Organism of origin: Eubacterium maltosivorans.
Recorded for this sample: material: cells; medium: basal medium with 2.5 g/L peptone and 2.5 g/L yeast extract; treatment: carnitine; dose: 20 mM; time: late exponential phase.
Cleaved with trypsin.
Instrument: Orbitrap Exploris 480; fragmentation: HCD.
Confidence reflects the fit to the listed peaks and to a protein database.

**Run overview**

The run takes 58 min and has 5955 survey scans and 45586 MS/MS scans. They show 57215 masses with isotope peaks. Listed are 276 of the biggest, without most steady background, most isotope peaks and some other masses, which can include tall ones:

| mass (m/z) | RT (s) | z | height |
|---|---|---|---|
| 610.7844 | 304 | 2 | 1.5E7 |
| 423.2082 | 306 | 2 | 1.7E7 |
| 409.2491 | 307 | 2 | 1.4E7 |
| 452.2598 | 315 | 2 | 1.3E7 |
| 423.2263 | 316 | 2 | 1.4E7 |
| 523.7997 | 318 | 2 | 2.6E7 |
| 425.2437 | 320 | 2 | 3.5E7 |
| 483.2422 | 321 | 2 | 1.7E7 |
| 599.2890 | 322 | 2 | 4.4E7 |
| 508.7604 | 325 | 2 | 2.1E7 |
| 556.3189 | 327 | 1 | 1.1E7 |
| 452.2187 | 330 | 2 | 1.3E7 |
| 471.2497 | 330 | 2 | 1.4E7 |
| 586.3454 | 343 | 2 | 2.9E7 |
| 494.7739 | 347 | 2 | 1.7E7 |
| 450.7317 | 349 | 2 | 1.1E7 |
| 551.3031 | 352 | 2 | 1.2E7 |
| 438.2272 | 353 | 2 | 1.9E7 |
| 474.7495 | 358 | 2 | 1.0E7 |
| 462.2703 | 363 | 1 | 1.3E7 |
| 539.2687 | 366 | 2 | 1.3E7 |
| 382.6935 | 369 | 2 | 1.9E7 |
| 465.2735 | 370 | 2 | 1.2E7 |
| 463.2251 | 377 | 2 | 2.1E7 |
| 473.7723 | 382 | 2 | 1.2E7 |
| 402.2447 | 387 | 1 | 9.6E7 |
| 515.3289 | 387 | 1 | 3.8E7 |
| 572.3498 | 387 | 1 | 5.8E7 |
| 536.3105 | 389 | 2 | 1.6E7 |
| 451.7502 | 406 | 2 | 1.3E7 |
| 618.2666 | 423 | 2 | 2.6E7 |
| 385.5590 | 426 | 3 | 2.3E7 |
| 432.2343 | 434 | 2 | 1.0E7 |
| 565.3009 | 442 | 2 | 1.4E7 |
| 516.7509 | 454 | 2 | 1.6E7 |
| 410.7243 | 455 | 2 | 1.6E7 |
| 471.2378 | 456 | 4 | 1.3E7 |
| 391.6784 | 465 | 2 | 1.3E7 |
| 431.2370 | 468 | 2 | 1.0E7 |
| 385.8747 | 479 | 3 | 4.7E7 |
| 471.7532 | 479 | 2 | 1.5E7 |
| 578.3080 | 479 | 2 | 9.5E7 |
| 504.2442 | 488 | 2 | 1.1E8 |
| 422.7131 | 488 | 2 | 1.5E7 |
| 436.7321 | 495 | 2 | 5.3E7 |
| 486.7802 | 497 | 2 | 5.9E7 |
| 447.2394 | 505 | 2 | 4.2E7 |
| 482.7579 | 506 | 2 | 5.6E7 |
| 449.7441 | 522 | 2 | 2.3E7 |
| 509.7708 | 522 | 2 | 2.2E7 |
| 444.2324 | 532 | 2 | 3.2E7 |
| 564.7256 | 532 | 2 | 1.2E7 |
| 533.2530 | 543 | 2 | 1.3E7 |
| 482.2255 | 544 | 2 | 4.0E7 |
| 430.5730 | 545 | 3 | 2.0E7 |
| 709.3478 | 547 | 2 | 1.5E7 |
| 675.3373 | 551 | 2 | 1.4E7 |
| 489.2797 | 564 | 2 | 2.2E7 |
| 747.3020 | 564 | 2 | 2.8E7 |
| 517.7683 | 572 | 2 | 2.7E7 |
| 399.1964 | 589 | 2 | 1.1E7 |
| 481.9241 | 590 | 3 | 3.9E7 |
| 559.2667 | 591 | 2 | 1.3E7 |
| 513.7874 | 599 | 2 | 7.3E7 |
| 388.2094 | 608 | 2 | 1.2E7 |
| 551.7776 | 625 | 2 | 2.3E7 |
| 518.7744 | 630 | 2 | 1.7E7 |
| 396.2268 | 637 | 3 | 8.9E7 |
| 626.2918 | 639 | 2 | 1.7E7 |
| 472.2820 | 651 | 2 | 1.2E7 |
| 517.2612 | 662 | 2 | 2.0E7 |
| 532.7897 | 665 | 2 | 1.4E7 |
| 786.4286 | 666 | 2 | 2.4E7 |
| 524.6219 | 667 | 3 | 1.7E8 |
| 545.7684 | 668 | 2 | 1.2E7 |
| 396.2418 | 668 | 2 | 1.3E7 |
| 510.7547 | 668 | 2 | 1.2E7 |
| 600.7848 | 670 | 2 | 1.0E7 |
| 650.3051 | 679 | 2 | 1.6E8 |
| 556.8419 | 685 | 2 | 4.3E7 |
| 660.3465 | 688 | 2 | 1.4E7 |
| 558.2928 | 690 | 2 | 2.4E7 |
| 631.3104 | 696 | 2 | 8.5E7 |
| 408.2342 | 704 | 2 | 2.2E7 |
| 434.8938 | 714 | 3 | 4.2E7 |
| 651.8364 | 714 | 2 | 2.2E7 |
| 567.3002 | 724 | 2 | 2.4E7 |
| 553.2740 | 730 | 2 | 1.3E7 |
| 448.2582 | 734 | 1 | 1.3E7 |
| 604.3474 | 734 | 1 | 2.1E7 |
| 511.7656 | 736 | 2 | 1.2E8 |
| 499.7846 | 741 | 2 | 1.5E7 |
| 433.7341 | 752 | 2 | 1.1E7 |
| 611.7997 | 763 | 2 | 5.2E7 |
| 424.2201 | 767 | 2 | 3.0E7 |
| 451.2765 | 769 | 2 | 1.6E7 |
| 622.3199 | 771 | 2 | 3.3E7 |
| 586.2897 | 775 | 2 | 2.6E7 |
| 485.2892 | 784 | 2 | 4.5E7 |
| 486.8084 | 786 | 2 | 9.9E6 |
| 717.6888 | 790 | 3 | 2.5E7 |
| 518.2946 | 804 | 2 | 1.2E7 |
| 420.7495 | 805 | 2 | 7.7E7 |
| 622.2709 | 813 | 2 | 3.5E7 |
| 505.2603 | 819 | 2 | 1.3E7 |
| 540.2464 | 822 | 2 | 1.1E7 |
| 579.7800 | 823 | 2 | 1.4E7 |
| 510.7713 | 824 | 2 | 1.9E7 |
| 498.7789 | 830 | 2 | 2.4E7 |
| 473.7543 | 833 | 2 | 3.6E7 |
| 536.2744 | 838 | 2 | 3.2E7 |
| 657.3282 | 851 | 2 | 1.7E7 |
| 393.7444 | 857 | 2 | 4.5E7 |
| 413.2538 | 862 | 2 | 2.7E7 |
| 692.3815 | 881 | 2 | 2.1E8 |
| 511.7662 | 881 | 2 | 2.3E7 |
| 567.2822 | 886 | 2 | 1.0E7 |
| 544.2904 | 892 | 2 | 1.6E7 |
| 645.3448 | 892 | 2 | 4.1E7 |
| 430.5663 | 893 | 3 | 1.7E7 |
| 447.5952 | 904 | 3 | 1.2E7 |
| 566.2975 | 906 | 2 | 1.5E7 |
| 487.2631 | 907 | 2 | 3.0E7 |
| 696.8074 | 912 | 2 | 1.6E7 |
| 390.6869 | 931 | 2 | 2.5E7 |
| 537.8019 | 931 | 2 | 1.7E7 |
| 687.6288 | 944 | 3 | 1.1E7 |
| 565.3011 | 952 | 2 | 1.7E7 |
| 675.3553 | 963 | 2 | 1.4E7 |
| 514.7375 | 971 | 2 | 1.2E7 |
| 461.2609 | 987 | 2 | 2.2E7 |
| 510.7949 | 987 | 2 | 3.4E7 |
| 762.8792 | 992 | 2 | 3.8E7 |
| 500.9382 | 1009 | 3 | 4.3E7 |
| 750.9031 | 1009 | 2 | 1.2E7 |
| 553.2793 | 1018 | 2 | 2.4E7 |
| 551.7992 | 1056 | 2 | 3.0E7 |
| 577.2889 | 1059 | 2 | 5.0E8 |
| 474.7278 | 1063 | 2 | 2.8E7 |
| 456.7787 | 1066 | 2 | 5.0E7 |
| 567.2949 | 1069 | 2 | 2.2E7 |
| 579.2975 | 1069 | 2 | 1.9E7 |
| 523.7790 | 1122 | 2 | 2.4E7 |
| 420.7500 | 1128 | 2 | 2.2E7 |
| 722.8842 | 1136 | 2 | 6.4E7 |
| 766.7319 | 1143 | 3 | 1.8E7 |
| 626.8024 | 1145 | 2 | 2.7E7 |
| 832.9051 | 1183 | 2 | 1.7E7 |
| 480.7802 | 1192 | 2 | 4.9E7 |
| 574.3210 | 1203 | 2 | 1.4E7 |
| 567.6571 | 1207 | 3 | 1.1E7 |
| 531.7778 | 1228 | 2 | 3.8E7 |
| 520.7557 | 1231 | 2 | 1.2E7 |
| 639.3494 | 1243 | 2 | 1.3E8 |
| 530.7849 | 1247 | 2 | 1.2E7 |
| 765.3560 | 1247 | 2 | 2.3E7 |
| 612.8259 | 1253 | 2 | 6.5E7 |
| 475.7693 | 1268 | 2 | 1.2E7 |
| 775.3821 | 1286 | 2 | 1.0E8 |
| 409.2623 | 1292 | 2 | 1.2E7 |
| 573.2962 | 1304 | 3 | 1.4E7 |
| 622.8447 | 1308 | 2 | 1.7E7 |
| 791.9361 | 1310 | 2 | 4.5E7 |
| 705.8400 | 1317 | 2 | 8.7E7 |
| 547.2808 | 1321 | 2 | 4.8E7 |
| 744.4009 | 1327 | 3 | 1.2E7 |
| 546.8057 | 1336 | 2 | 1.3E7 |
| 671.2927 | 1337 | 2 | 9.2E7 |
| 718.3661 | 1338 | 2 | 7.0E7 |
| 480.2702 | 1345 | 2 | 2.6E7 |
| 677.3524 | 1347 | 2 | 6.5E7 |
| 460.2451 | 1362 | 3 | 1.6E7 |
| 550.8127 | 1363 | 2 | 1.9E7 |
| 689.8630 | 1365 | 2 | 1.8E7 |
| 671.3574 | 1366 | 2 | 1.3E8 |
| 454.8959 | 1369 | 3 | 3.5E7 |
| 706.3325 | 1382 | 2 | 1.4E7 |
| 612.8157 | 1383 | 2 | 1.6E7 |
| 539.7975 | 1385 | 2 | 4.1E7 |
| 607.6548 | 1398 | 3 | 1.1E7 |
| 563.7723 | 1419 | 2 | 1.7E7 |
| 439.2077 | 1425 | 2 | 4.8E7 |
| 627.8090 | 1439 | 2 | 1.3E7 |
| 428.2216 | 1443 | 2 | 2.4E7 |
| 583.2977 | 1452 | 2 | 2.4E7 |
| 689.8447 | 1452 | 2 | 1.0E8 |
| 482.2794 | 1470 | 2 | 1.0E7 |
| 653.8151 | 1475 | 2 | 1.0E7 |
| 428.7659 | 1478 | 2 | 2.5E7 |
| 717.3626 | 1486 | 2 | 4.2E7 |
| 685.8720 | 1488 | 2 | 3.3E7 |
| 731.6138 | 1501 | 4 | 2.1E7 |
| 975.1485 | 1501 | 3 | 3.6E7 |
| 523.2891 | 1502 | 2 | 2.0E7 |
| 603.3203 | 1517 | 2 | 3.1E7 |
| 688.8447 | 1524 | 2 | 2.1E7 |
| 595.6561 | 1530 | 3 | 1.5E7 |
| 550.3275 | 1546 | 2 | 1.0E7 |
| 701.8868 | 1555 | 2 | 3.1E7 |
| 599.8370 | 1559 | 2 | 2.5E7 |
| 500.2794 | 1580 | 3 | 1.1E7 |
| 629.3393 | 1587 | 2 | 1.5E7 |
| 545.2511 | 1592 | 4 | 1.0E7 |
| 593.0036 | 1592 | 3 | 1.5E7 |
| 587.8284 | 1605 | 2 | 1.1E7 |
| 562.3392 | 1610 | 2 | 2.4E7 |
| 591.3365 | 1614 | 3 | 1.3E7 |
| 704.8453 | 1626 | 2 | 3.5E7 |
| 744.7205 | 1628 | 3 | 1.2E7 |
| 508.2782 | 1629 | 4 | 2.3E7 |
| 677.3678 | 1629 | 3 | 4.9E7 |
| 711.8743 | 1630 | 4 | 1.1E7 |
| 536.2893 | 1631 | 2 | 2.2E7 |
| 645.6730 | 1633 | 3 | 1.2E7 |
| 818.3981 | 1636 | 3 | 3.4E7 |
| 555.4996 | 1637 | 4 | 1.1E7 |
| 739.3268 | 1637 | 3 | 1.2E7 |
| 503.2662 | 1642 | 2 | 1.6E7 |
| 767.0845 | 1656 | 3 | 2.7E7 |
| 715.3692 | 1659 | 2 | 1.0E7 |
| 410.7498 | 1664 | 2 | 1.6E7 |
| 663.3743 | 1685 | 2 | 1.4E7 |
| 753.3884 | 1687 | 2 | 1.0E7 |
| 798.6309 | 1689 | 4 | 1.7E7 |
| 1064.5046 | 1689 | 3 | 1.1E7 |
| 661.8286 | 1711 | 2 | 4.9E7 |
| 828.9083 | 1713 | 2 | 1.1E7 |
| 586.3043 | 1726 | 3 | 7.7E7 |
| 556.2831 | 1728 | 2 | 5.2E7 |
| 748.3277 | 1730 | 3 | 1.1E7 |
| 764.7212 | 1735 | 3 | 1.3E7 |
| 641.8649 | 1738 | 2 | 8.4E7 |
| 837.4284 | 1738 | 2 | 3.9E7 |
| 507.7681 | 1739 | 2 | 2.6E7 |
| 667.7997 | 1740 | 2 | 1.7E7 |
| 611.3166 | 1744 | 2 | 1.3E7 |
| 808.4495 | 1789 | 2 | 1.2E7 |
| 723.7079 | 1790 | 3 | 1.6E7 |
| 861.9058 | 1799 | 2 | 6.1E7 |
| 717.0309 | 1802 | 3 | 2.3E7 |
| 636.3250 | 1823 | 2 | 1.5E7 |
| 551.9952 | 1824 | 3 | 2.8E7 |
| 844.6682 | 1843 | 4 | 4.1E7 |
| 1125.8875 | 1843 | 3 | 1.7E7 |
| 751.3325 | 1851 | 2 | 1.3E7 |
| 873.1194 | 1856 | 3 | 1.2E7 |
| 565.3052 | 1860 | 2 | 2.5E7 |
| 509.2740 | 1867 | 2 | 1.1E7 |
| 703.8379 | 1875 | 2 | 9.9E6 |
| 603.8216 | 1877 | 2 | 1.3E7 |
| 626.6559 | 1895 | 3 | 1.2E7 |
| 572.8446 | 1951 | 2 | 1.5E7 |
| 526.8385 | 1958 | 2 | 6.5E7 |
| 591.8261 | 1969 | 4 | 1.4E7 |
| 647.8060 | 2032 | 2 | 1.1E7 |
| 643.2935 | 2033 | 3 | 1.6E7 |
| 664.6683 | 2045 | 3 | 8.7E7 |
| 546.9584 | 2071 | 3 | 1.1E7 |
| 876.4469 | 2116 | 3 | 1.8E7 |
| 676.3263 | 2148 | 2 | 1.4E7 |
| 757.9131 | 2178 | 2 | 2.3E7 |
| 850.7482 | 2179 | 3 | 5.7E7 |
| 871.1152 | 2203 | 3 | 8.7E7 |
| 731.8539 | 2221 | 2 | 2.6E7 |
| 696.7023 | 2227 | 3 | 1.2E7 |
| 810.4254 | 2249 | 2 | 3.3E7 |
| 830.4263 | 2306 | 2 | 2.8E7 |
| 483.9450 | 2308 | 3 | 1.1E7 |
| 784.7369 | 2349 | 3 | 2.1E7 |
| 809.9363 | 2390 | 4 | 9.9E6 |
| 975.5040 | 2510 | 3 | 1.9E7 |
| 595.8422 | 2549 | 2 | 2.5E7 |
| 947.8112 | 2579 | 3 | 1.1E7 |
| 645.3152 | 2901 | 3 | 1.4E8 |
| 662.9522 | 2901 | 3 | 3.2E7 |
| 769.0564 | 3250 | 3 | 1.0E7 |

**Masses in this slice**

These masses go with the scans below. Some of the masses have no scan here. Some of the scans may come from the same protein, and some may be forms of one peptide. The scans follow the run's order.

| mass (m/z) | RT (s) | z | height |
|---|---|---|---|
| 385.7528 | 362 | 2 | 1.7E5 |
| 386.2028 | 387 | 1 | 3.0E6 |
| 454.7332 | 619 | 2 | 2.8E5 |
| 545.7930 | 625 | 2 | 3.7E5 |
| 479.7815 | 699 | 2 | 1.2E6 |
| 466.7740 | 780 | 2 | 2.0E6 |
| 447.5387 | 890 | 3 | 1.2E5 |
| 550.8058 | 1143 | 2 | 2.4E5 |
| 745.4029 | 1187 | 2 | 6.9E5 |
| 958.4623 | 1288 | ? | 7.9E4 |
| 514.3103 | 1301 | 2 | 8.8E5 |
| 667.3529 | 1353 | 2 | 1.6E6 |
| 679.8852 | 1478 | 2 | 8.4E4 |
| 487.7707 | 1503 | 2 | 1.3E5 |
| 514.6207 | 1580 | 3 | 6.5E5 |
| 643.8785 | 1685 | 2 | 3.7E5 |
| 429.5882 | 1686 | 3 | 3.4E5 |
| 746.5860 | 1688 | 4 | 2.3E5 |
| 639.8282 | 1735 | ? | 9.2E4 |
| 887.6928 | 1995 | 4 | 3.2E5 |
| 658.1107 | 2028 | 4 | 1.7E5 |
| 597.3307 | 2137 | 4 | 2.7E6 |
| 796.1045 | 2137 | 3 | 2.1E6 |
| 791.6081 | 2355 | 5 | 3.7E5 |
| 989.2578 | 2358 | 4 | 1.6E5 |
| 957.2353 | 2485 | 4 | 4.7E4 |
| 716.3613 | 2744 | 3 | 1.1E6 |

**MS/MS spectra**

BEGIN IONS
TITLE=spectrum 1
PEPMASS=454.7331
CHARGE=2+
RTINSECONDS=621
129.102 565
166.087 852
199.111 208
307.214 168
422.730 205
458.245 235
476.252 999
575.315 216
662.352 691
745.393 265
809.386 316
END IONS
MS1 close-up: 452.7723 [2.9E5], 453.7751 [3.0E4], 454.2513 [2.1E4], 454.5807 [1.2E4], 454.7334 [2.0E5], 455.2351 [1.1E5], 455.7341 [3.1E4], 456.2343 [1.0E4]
Candidate: VM(ox)SVPTMK
Est. probability: 99%
Protein: Thioredoxin (trxA, A0A4P9C9U5)
What each peak is: {"y4": 476.252, "y5": 575.315, "y6": 662.352, "y7": 809.386, "y1-H2O": 129.102, "y4-H2O": 458.245, "y7-CH4SO": 745.393}

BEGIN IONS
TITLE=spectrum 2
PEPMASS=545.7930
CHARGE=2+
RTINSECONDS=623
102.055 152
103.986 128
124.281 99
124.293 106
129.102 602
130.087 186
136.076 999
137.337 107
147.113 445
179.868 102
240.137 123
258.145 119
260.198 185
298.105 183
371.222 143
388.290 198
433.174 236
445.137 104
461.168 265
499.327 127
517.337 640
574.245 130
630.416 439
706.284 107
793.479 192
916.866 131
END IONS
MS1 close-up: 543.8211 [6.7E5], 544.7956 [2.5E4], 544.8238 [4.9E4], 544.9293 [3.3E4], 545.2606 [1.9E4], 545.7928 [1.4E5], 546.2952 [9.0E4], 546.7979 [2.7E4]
Candidate: (pyro)-QGEYIEKIK
Est. probability: 99%
Protein: FprA family A-type flavoprotein (CPZ25_007960, A0A4P9C991)
What each peak is: {"y1": 147.113, "y2": 260.198, "y3": 388.290, "y4": 517.337, "y5": 630.416, "y6": 793.479, "b3": 298.105, "b4": 461.168, "b5": 574.245, "y1-H2O": 129.102, "y1-NH3": 130.087, "y4-H2O": 499.327, "a4": 433.174, "internal EK": 258.145, "imm E": 102.055, "imm Y": 136.076}

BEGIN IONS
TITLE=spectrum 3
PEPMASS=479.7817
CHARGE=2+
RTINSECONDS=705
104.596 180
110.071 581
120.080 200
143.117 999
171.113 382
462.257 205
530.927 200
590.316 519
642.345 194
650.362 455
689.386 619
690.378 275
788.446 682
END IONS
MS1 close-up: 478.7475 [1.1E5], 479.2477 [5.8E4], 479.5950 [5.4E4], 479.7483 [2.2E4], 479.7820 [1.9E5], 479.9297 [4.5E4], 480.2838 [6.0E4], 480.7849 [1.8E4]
Candidate: GIVVQSVEK
Est. probability: 99%
Protein: 23S rRNA (Guanosine(2251)-2'-O)-methyltransferase RlmB (CPZ25_010555, A0A4P9C8D2)
What each peak is: {"y4": 462.257, "y5": 590.316, "y6": 689.386, "y7": 788.446, "b2": 171.113, "a2": 143.117}

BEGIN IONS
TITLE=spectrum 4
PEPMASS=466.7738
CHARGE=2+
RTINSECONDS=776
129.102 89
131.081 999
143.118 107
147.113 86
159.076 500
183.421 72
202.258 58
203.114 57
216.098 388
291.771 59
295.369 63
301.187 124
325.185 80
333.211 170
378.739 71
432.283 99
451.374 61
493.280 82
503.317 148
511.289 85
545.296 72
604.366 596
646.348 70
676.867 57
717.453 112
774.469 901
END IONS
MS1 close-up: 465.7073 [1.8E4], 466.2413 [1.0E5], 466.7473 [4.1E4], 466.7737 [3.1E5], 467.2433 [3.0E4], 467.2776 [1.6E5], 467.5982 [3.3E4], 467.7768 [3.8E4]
Candidate: SAGLTAVSVK
Est. probability: 99%
Protein: 23S rRNA (Guanosine(2251)-2'-O)-methyltransferase RlmB (CPZ25_010555, A0A4P9C8D2)
What each peak is: {"y1": 147.113, "y3": 333.211, "y4": 432.283, "y5": 503.317, "y6": 604.366, "y7": 717.453, "y8": 774.469, "b2": 159.076, "b3": 216.098, "y1-H2O": 129.102, "y8-H2O++": 378.739, "a2": 131.081}

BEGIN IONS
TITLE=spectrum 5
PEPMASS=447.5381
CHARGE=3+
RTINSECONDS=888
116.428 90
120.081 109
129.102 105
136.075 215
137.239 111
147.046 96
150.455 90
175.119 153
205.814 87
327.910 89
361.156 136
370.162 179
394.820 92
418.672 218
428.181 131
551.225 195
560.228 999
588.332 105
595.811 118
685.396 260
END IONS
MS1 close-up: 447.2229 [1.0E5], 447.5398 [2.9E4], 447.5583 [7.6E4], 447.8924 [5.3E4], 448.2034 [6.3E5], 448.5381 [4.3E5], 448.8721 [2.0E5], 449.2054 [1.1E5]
Candidate: not identified

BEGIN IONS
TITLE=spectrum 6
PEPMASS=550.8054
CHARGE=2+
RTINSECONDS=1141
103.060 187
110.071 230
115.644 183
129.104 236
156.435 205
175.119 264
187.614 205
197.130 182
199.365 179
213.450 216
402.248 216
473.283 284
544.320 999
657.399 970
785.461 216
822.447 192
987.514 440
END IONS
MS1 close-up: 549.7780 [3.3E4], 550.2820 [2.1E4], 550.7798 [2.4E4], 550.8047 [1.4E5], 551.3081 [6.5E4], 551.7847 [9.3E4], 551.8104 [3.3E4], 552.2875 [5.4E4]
Candidate: LSDQLAALNR
Est. probability: 99%
Protein: UPF0246 protein CPZ25_008660 (CPZ25_008660, A0A4P9C7A5)
What each peak is: {"y1": 175.119, "y3": 402.248, "y4": 473.283, "y5": 544.320, "y6": 657.399, "y7": 785.461, "y9": 987.514}

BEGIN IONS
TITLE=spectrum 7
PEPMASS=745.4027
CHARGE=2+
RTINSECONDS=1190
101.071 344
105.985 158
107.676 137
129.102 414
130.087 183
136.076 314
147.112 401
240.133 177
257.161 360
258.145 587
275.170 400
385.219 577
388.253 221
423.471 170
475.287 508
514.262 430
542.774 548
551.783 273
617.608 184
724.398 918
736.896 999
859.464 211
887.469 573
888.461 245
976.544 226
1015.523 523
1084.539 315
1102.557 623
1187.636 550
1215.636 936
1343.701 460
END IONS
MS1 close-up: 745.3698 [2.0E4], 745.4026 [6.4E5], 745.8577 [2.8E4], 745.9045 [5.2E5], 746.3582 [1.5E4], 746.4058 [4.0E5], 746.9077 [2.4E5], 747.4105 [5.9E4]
Candidate: RIDEPLYQSLQK
Est. probability: 99%
Protein: Uncharacterized protein (CPZ25_000150, A0A4P9CD32)
What each peak is: {"y1": 147.112, "y2": 275.170, "y3": 388.253, "y4": 475.287, "y8": 976.544, "b3": 385.219, "b4": 514.262, "b6": 724.398, "b7": 887.469, "b8": 1015.523, "b9": 1102.557, "b9++": 551.783, "b10": 1215.636, "b11": 1343.701, "y1-H2O": 129.102, "y1-NH3": 130.087, "y2-H2O": 257.161, "y2-NH3": 258.145, "b9-H2O": 1084.539, "b9-H2O++": 542.774, "a7": 859.464, "a10": 1187.636, "parent-NH3++": 736.896, "imm Q": 101.071, "imm Y": 136.076}

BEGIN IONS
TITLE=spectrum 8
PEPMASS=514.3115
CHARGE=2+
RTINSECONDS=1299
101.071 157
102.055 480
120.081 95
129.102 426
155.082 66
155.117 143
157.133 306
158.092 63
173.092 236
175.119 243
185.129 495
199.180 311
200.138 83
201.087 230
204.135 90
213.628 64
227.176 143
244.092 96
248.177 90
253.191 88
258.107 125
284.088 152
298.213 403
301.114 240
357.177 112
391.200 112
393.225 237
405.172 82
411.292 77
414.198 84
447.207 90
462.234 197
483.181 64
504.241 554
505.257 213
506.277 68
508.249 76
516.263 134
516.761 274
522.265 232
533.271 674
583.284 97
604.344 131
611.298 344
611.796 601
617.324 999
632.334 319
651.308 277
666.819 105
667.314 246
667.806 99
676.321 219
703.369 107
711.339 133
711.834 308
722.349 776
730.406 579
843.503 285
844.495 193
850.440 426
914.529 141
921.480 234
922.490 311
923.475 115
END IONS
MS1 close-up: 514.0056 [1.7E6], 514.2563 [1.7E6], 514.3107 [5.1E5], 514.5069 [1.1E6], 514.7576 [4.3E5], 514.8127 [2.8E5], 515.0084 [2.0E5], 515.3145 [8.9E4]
Candidate: LAIIIGNEGK
Est. probability: 99%
Protein: 23S rRNA (Guanosine(2251)-2'-O)-methyltransferase RlmB (CPZ25_010555, A0A4P9C8D2)
What each peak is: {"y2": 204.135, "y5": 504.241, "y6": 617.324, "y7": 730.406, "y8": 843.503, "y9": 914.529, "b2": 185.129, "b3": 298.213, "b4": 411.292, "y1-H2O": 129.102, "a2": 157.133, "internal GNE": 301.114, "internal IGNE": 414.198, "imm E": 102.055}
Likely also present: KFDAAVAEGDQAKAEEAFR [z=4] - y1 175.119, b3 391.200, y3 393.225, b4 462.234, y4 522.265, b5 533.271, y5 651.308, y6 722.349, y7 850.440, y8 921.480

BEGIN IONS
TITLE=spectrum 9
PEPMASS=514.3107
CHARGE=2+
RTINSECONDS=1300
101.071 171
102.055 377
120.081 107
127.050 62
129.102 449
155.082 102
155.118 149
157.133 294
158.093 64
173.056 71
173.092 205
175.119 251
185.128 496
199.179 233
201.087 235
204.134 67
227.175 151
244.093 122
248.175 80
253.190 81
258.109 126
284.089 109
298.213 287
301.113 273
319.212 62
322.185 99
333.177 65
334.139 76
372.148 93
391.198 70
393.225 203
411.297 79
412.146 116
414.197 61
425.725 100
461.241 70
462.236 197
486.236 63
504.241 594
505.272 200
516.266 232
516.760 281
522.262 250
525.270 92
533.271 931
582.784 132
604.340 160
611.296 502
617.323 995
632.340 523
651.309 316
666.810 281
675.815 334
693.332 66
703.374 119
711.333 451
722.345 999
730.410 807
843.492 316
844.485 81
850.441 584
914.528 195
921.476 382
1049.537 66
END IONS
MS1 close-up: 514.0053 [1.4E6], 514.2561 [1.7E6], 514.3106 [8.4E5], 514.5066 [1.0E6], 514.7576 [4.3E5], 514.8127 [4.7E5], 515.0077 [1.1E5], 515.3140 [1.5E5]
The same precursor as scan 8 and at about the same time. Recurring here: scan 8's b3, b4, y2, y5, y6, y7, y8 and y9.
Candidate: LAIIIGNEGK
Est. probability: 99%
Protein: 23S rRNA (Guanosine(2251)-2'-O)-methyltransferase RlmB (CPZ25_010555, A0A4P9C8D2)
What each peak is: {"y2": 204.134, "y3": 333.177, "y5": 504.241, "y6": 617.323, "y7": 730.410, "y8": 843.492, "y9": 914.528, "b2": 185.128, "b3": 298.213, "b4": 411.297, "y1-H2O": 129.102, "a2": 157.133, "internal GNE": 301.113, "internal IGNE": 414.197, "imm E": 102.055}
Likely also present: KFDAAVAEGDQAKAEEAFR [z=4] - y1 175.119, y2 322.185, b3 391.198, y3 393.225, b4 462.236, b5 533.271, b6 632.340, y5 651.309, b7 703.374, y6 722.345, y7 850.441, y8 921.476, y9 1049.537

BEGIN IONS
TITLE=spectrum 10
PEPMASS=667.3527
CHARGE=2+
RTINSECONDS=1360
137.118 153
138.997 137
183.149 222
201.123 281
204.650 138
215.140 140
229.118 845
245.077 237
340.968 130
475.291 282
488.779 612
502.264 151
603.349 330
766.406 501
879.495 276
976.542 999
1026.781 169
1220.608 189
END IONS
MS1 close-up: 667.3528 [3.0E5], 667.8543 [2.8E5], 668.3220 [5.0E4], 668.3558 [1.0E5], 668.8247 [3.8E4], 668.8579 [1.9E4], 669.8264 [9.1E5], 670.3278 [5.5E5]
Relative to scan 7, the neutral mass is about 156.10 Da lighter. The peaks in common include scan 7's y4 and y8. Shifted by that mass: that scan's b3 to 229.118 (b2 here).
Candidate: IDEPLYQSLQK
Est. probability: 99%
Protein: Uncharacterized protein (CPZ25_000150, A0A4P9CD32)
What each peak is: {"y4": 475.291, "y5": 603.349, "y6": 766.406, "y7": 879.495, "y8": 976.542, "y8++": 488.779, "y10": 1220.608, "b2": 229.118, "a2": 201.123, "internal DE": 245.077, "internal PLYQ": 502.264}

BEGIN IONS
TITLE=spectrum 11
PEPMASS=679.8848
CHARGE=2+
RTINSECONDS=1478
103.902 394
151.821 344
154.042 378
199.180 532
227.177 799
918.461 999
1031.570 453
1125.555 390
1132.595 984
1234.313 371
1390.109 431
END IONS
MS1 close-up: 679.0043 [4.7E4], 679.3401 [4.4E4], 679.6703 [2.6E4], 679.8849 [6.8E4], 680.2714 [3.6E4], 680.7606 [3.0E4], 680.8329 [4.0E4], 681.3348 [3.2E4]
Candidate: IITLSDGNIVGTR
Est. probability: 60%
Protein: ABC transporter ATP-binding protein (CPZ25_001395, A0A4P9C3X6), if the peptide is right
What each peak is: {"y9": 918.461, "y11": 1132.595, "b2": 227.177, "a2": 199.180}

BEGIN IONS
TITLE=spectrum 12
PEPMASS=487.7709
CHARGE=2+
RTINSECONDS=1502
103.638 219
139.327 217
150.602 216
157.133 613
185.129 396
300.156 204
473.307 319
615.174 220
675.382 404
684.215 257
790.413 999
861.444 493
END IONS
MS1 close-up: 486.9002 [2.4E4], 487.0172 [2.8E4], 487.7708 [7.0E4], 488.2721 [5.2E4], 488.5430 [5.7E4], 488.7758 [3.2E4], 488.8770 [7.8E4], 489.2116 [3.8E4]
Candidate: LADAMAAAIK
Est. probability: 90%
Protein: FprA family A-type flavoprotein (CPZ25_007960, A0A4P9C991)
What each peak is: {"y5": 473.307, "y7": 675.382, "y8": 790.413, "y9": 861.444, "b2": 185.129, "b3": 300.156, "a2": 157.133}

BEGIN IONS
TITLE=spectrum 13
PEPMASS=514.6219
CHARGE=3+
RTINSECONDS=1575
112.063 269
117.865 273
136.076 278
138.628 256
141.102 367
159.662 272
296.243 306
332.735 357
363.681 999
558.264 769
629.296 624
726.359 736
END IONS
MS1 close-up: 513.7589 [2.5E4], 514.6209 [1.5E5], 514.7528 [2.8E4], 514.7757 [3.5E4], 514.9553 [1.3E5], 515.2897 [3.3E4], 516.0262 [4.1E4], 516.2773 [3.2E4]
Candidate: YKGLILGAPAYYGR
Est. probability: 60%
Protein: FprA family A-type flavoprotein (CPZ25_007960, A0A4P9C991), if the peptide is right
What each peak is: {"y4": 558.264, "y5": 629.296, "y6": 726.359, "y6++": 363.681, "imm Y": 136.076}

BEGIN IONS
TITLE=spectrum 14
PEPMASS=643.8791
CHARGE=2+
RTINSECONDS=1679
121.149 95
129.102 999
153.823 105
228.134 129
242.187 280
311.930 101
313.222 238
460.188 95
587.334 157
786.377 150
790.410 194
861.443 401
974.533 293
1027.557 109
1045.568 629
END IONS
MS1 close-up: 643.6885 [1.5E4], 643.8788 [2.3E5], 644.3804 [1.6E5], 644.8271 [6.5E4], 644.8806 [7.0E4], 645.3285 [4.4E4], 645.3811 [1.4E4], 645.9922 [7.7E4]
Candidate: LKALADAMAAAIK
Est. probability: 99%
Protein: FprA family A-type flavoprotein (CPZ25_007960, A0A4P9C991)
What each peak is: {"y8": 790.410, "y9": 861.443, "y10": 974.533, "y11": 1045.568, "y12++": 587.334, "b2": 242.187, "b3": 313.222, "b11": 1027.557, "y1-H2O": 129.102}

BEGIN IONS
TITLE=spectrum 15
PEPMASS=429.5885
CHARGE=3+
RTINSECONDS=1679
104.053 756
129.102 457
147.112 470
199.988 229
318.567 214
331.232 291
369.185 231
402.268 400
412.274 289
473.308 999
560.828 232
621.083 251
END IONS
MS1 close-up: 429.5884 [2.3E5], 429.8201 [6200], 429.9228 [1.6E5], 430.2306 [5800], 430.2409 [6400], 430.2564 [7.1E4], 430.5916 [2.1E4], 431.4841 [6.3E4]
Candidate: LKALADAMAAAIK
Est. probability: 90%
Protein: FprA family A-type flavoprotein (CPZ25_007960, A0A4P9C991)
What each peak is: {"y1": 147.112, "y3": 331.232, "y4": 402.268, "y5": 473.308, "y1-H2O": 129.102, "imm M": 104.053}

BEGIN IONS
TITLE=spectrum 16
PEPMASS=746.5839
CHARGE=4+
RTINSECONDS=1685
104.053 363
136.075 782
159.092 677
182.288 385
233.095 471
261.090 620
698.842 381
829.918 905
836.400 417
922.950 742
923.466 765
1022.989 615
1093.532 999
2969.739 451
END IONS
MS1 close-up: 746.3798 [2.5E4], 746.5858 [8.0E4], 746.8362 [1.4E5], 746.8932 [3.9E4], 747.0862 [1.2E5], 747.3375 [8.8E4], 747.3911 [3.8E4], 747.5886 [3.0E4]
Candidate: MEYENSGQAEWYVAHTYSGYENKVK
Est. probability: 60%
Protein: Transcription termination/antitermination protein NusG (nusG, A0A4P9CEV2), if the peptide is right
What each peak is: {"y12++": 698.842, "y15++": 922.950, "y17++": 1022.989, "b2": 261.090, "a2": 233.095, "imm M": 104.053, "imm Y": 136.075, "imm W": 159.092}

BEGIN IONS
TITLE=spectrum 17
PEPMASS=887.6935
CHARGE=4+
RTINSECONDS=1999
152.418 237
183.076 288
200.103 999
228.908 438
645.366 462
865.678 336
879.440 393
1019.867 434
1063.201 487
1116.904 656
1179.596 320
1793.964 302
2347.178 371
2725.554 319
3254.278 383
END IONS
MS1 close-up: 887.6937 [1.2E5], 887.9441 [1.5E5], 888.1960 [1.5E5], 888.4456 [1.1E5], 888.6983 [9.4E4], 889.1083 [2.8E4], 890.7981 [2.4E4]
Candidate: none found

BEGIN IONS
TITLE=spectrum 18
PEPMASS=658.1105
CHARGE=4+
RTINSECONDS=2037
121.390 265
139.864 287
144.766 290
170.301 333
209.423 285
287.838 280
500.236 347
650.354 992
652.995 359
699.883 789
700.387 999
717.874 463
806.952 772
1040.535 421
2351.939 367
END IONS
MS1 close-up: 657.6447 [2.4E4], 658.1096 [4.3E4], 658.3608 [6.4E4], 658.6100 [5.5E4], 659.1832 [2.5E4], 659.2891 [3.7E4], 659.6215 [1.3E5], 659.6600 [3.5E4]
Candidate: LFKDGEVVETLVGLRPESELRDK
Est. probability: 60%
Protein: Thioredoxin (trxA, A0A4P9C9U5), if the peptide is right
What each peak is: {"y11++": 650.354, "y12++": 699.883, "y14++": 806.952, "y12++ iso1": 700.387}

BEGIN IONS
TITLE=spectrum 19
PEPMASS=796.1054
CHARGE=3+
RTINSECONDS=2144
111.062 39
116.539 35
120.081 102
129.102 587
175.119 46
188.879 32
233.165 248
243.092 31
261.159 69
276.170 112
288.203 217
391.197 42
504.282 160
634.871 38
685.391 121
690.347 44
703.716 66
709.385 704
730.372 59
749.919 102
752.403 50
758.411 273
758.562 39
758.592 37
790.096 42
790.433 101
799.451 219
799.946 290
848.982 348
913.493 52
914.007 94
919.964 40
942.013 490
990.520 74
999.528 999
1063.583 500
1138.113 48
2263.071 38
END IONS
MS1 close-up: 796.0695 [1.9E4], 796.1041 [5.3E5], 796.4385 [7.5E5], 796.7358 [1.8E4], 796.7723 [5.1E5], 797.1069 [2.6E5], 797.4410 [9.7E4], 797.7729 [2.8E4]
Candidate: LFKDGEVVETLVGLRPESELR
Est. probability: 99%
Protein: Thioredoxin (trxA, A0A4P9C9U5)
What each peak is: {"y1": 175.119, "y2": 288.203, "y6": 730.372, "y11++": 634.871, "y12++": 685.391, "y13++": 749.919, "y14++": 799.451, "y15++": 848.982, "y16++": 913.493, "y18++": 999.528, "y19++": 1063.583, "y19+++": 709.385, "y20+++": 758.411, "b2": 261.159, "b4": 504.282, "b6": 690.347, "b17++": 942.013, "y18-H2O++": 990.520, "a2": 233.165, "parent-H2O+++": 790.096, "parent-NH3+++": 790.433, "internal FK": 276.170, "internal FKD": 391.197, "imm F": 120.081, "y14++ iso1": 799.946}

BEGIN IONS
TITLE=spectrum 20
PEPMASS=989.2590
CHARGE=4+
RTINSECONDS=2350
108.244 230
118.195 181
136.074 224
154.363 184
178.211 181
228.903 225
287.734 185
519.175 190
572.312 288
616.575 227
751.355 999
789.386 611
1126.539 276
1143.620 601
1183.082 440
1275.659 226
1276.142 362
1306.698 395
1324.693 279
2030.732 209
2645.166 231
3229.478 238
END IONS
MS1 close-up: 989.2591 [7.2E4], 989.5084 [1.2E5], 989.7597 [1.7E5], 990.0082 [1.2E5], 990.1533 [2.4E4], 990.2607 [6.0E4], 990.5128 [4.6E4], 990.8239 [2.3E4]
Candidate: KVDYLIVNHMEPDHSSSIADLLAVYPDMQIIGNKK
Est. probability: 60%
Protein: FprA family A-type flavoprotein (CPZ25_007960, A0A4P9C991), if the peptide is right
What each peak is: {"y10": 1143.620, "y10++": 572.312, "y11": 1306.698, "b20++": 1126.539, "b20+++": 751.355, "b21++": 1183.082, "b24++": 1324.693, "imm Y": 136.074}

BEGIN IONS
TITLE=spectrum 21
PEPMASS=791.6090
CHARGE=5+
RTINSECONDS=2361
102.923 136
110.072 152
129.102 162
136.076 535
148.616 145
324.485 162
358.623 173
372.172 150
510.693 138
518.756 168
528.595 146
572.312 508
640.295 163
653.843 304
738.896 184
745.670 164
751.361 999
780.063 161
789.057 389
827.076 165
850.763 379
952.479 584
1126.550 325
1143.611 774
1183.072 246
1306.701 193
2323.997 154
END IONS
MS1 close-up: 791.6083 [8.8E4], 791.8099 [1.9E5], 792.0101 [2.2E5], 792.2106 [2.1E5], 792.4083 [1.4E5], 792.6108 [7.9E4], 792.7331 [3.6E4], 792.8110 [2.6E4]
Candidate: KVDYLIVNHMEPDHSSSIADLLAVYPDMQIIGNKK
Est. probability: 60%
Protein: FprA family A-type flavoprotein (CPZ25_007960, A0A4P9C991), if the peptide is right
What each peak is: {"y10": 1143.611, "y10++": 572.312, "y11": 1306.701, "y11++": 653.843, "y13++": 738.896, "b20++": 1126.550, "b20+++": 751.361, "b21++": 1183.072, "b21+++": 789.057, "y1-H2O": 129.102, "imm H": 110.072, "imm Y": 136.076}

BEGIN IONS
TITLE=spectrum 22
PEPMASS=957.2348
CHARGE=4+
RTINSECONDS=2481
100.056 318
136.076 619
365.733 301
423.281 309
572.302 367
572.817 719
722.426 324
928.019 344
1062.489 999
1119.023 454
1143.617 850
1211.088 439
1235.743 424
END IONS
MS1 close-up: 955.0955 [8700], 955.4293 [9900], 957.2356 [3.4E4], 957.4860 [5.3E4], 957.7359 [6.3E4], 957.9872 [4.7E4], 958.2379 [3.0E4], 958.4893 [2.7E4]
Candidate: VDYLIVNHMEPDHSSSIADLLAVYPDMQIIGNKK
Est. probability: 60%
Protein: FprA family A-type flavoprotein (CPZ25_007960, A0A4P9C991), if the peptide is right
What each peak is: {"y10": 1143.617, "y10++": 572.302, "b19++": 1062.489, "b20++": 1119.023, "b22++": 1211.088, "imm Y": 136.076}

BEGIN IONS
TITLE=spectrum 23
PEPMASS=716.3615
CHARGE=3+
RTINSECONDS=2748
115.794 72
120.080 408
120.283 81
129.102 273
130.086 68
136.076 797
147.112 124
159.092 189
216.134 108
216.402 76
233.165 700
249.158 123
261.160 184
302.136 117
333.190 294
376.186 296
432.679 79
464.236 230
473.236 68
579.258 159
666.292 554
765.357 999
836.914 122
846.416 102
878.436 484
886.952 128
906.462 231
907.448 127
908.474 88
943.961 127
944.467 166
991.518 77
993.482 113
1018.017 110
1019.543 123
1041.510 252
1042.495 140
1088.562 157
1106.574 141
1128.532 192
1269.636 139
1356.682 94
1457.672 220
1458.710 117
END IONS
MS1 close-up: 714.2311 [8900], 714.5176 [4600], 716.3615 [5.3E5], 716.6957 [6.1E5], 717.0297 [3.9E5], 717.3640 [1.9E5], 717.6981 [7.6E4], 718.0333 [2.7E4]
Candidate: LFDVSKTDISYIVSDMWK
Est. probability: 99%
Protein: FprA family A-type flavoprotein (CPZ25_007960, A0A4P9C991)
What each peak is: {"y1": 147.112, "y2": 333.190, "y3": 464.236, "y4": 579.258, "y5": 666.292, "y6": 765.357, "y7": 878.436, "y8": 1041.510, "y9": 1128.532, "y12": 1457.672, "y14++": 836.914, "y16++": 943.961, "b2": 261.160, "b3": 376.186, "b8": 906.462, "b9": 1019.543, "b10": 1106.574, "b11": 1269.636, "y1-H2O": 129.102, "y1-NH3": 130.086, "b10-H2O": 1088.562, "a2": 233.165, "internal SK": 216.134, "internal DVS": 302.136, "imm F": 120.080, "imm Y": 136.076, "imm W": 159.092, "y16++ iso1": 944.467}

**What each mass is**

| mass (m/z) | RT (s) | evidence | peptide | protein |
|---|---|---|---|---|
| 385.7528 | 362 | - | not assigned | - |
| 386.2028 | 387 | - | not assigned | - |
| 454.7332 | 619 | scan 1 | VM(ox)SVPTMK | trxA |
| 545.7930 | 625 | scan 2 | (pyro)-QGEYIEKIK | FprA family A-type flavoprotein (A0A4P9C991) |
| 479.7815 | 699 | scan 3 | GIVVQSVEK | 23S rRNA (Guanosine(2251)-2'-O)-methyltransferase RlmB (A0A4P9C8D2) |
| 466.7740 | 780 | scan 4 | SAGLTAVSVK | 23S rRNA (Guanosine(2251)-2'-O)-methyltransferase RlmB (A0A4P9C8D2) |
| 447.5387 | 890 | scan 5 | not assigned | - |
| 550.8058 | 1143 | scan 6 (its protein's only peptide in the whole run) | LSDQLAALNR | UPF0246 protein CPZ25_008660 (A0A4P9C7A5) (rests on one peptide) |
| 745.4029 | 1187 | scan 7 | RIDEPLYQSLQK | Uncharacterized protein (A0A4P9CD32) |
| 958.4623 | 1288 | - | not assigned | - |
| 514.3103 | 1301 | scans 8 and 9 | LAIIIGNEGK | 23S rRNA (Guanosine(2251)-2'-O)-methyltransferase RlmB (A0A4P9C8D2) |
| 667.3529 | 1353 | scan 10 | IDEPLYQSLQK | Uncharacterized protein (A0A4P9CD32) |
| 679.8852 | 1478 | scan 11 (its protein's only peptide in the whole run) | IITLSDGNIVGTR (uncertain) | ABC transporter ATP-binding protein (A0A4P9C3X6), if the peptide is right (rests on one peptide) |
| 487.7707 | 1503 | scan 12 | LADAMAAAIK | FprA family A-type flavoprotein (A0A4P9C991) |
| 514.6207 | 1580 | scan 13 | YKGLILGAPAYYGR (uncertain) | FprA family A-type flavoprotein (A0A4P9C991), if the peptide is right |
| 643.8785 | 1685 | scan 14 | LKALADAMAAAIK | FprA family A-type flavoprotein (A0A4P9C991) |
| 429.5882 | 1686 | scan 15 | LKALADAMAAAIK | FprA family A-type flavoprotein (A0A4P9C991) |
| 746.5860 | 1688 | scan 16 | MEYENSGQAEWYVAHTYSGYENKVK (uncertain) | nusG, if the peptide is right |
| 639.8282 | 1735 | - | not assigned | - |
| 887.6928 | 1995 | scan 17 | not assigned | - |
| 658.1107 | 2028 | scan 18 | LFKDGEVVETLVGLRPESELRDK (uncertain) | trxA, if the peptide is right |
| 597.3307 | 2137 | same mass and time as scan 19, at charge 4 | LFKDGEVVETLVGLRPESELR | trxA |
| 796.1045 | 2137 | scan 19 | LFKDGEVVETLVGLRPESELR | trxA |
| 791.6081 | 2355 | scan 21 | KVDYLIVNHMEPDHSSSIADLLAVYPDMQIIGNKK (uncertain) | FprA family A-type flavoprotein (A0A4P9C991), if the peptide is right |
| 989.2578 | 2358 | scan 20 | KVDYLIVNHMEPDHSSSIADLLAVYPDMQIIGNKK (uncertain) | FprA family A-type flavoprotein (A0A4P9C991), if the peptide is right |
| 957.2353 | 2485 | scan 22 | VDYLIVNHMEPDHSSSIADLLAVYPDMQIIGNKK (uncertain) | FprA family A-type flavoprotein (A0A4P9C991), if the peptide is right |
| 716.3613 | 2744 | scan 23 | LFDVSKTDISYIVSDMWK | FprA family A-type flavoprotein (A0A4P9C991) |

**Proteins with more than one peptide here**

- Scans 1 and 19: 2 peptides of Thioredoxin (trxA, A0A4P9C9U5). These scans cover residues 70-98 of its 107 residues. Scan 18 may belong here too.
- Scans 2, 12, 14, 15 and 23: 4 peptides of FprA family A-type flavoprotein (CPZ25_007960, A0A4P9C991). These scans cover residues 57-65, 284-301 and 383-395 of its 395 residues. Scans 13, 20, 21 and 22 may belong here too.
- Scans 3, 4, 8 and 9: 3 peptides of 23S rRNA (Guanosine(2251)-2'-O)-methyltransferase RlmB (CPZ25_010555, A0A4P9C8D2). These scans cover residues 86-94, 171-180 and 230-239 of its 283 residues.
- Scans 7 and 10: 2 peptides of Uncharacterized protein (CPZ25_000150, A0A4P9CD32). These scans cover residues 38-49 of its 101 residues.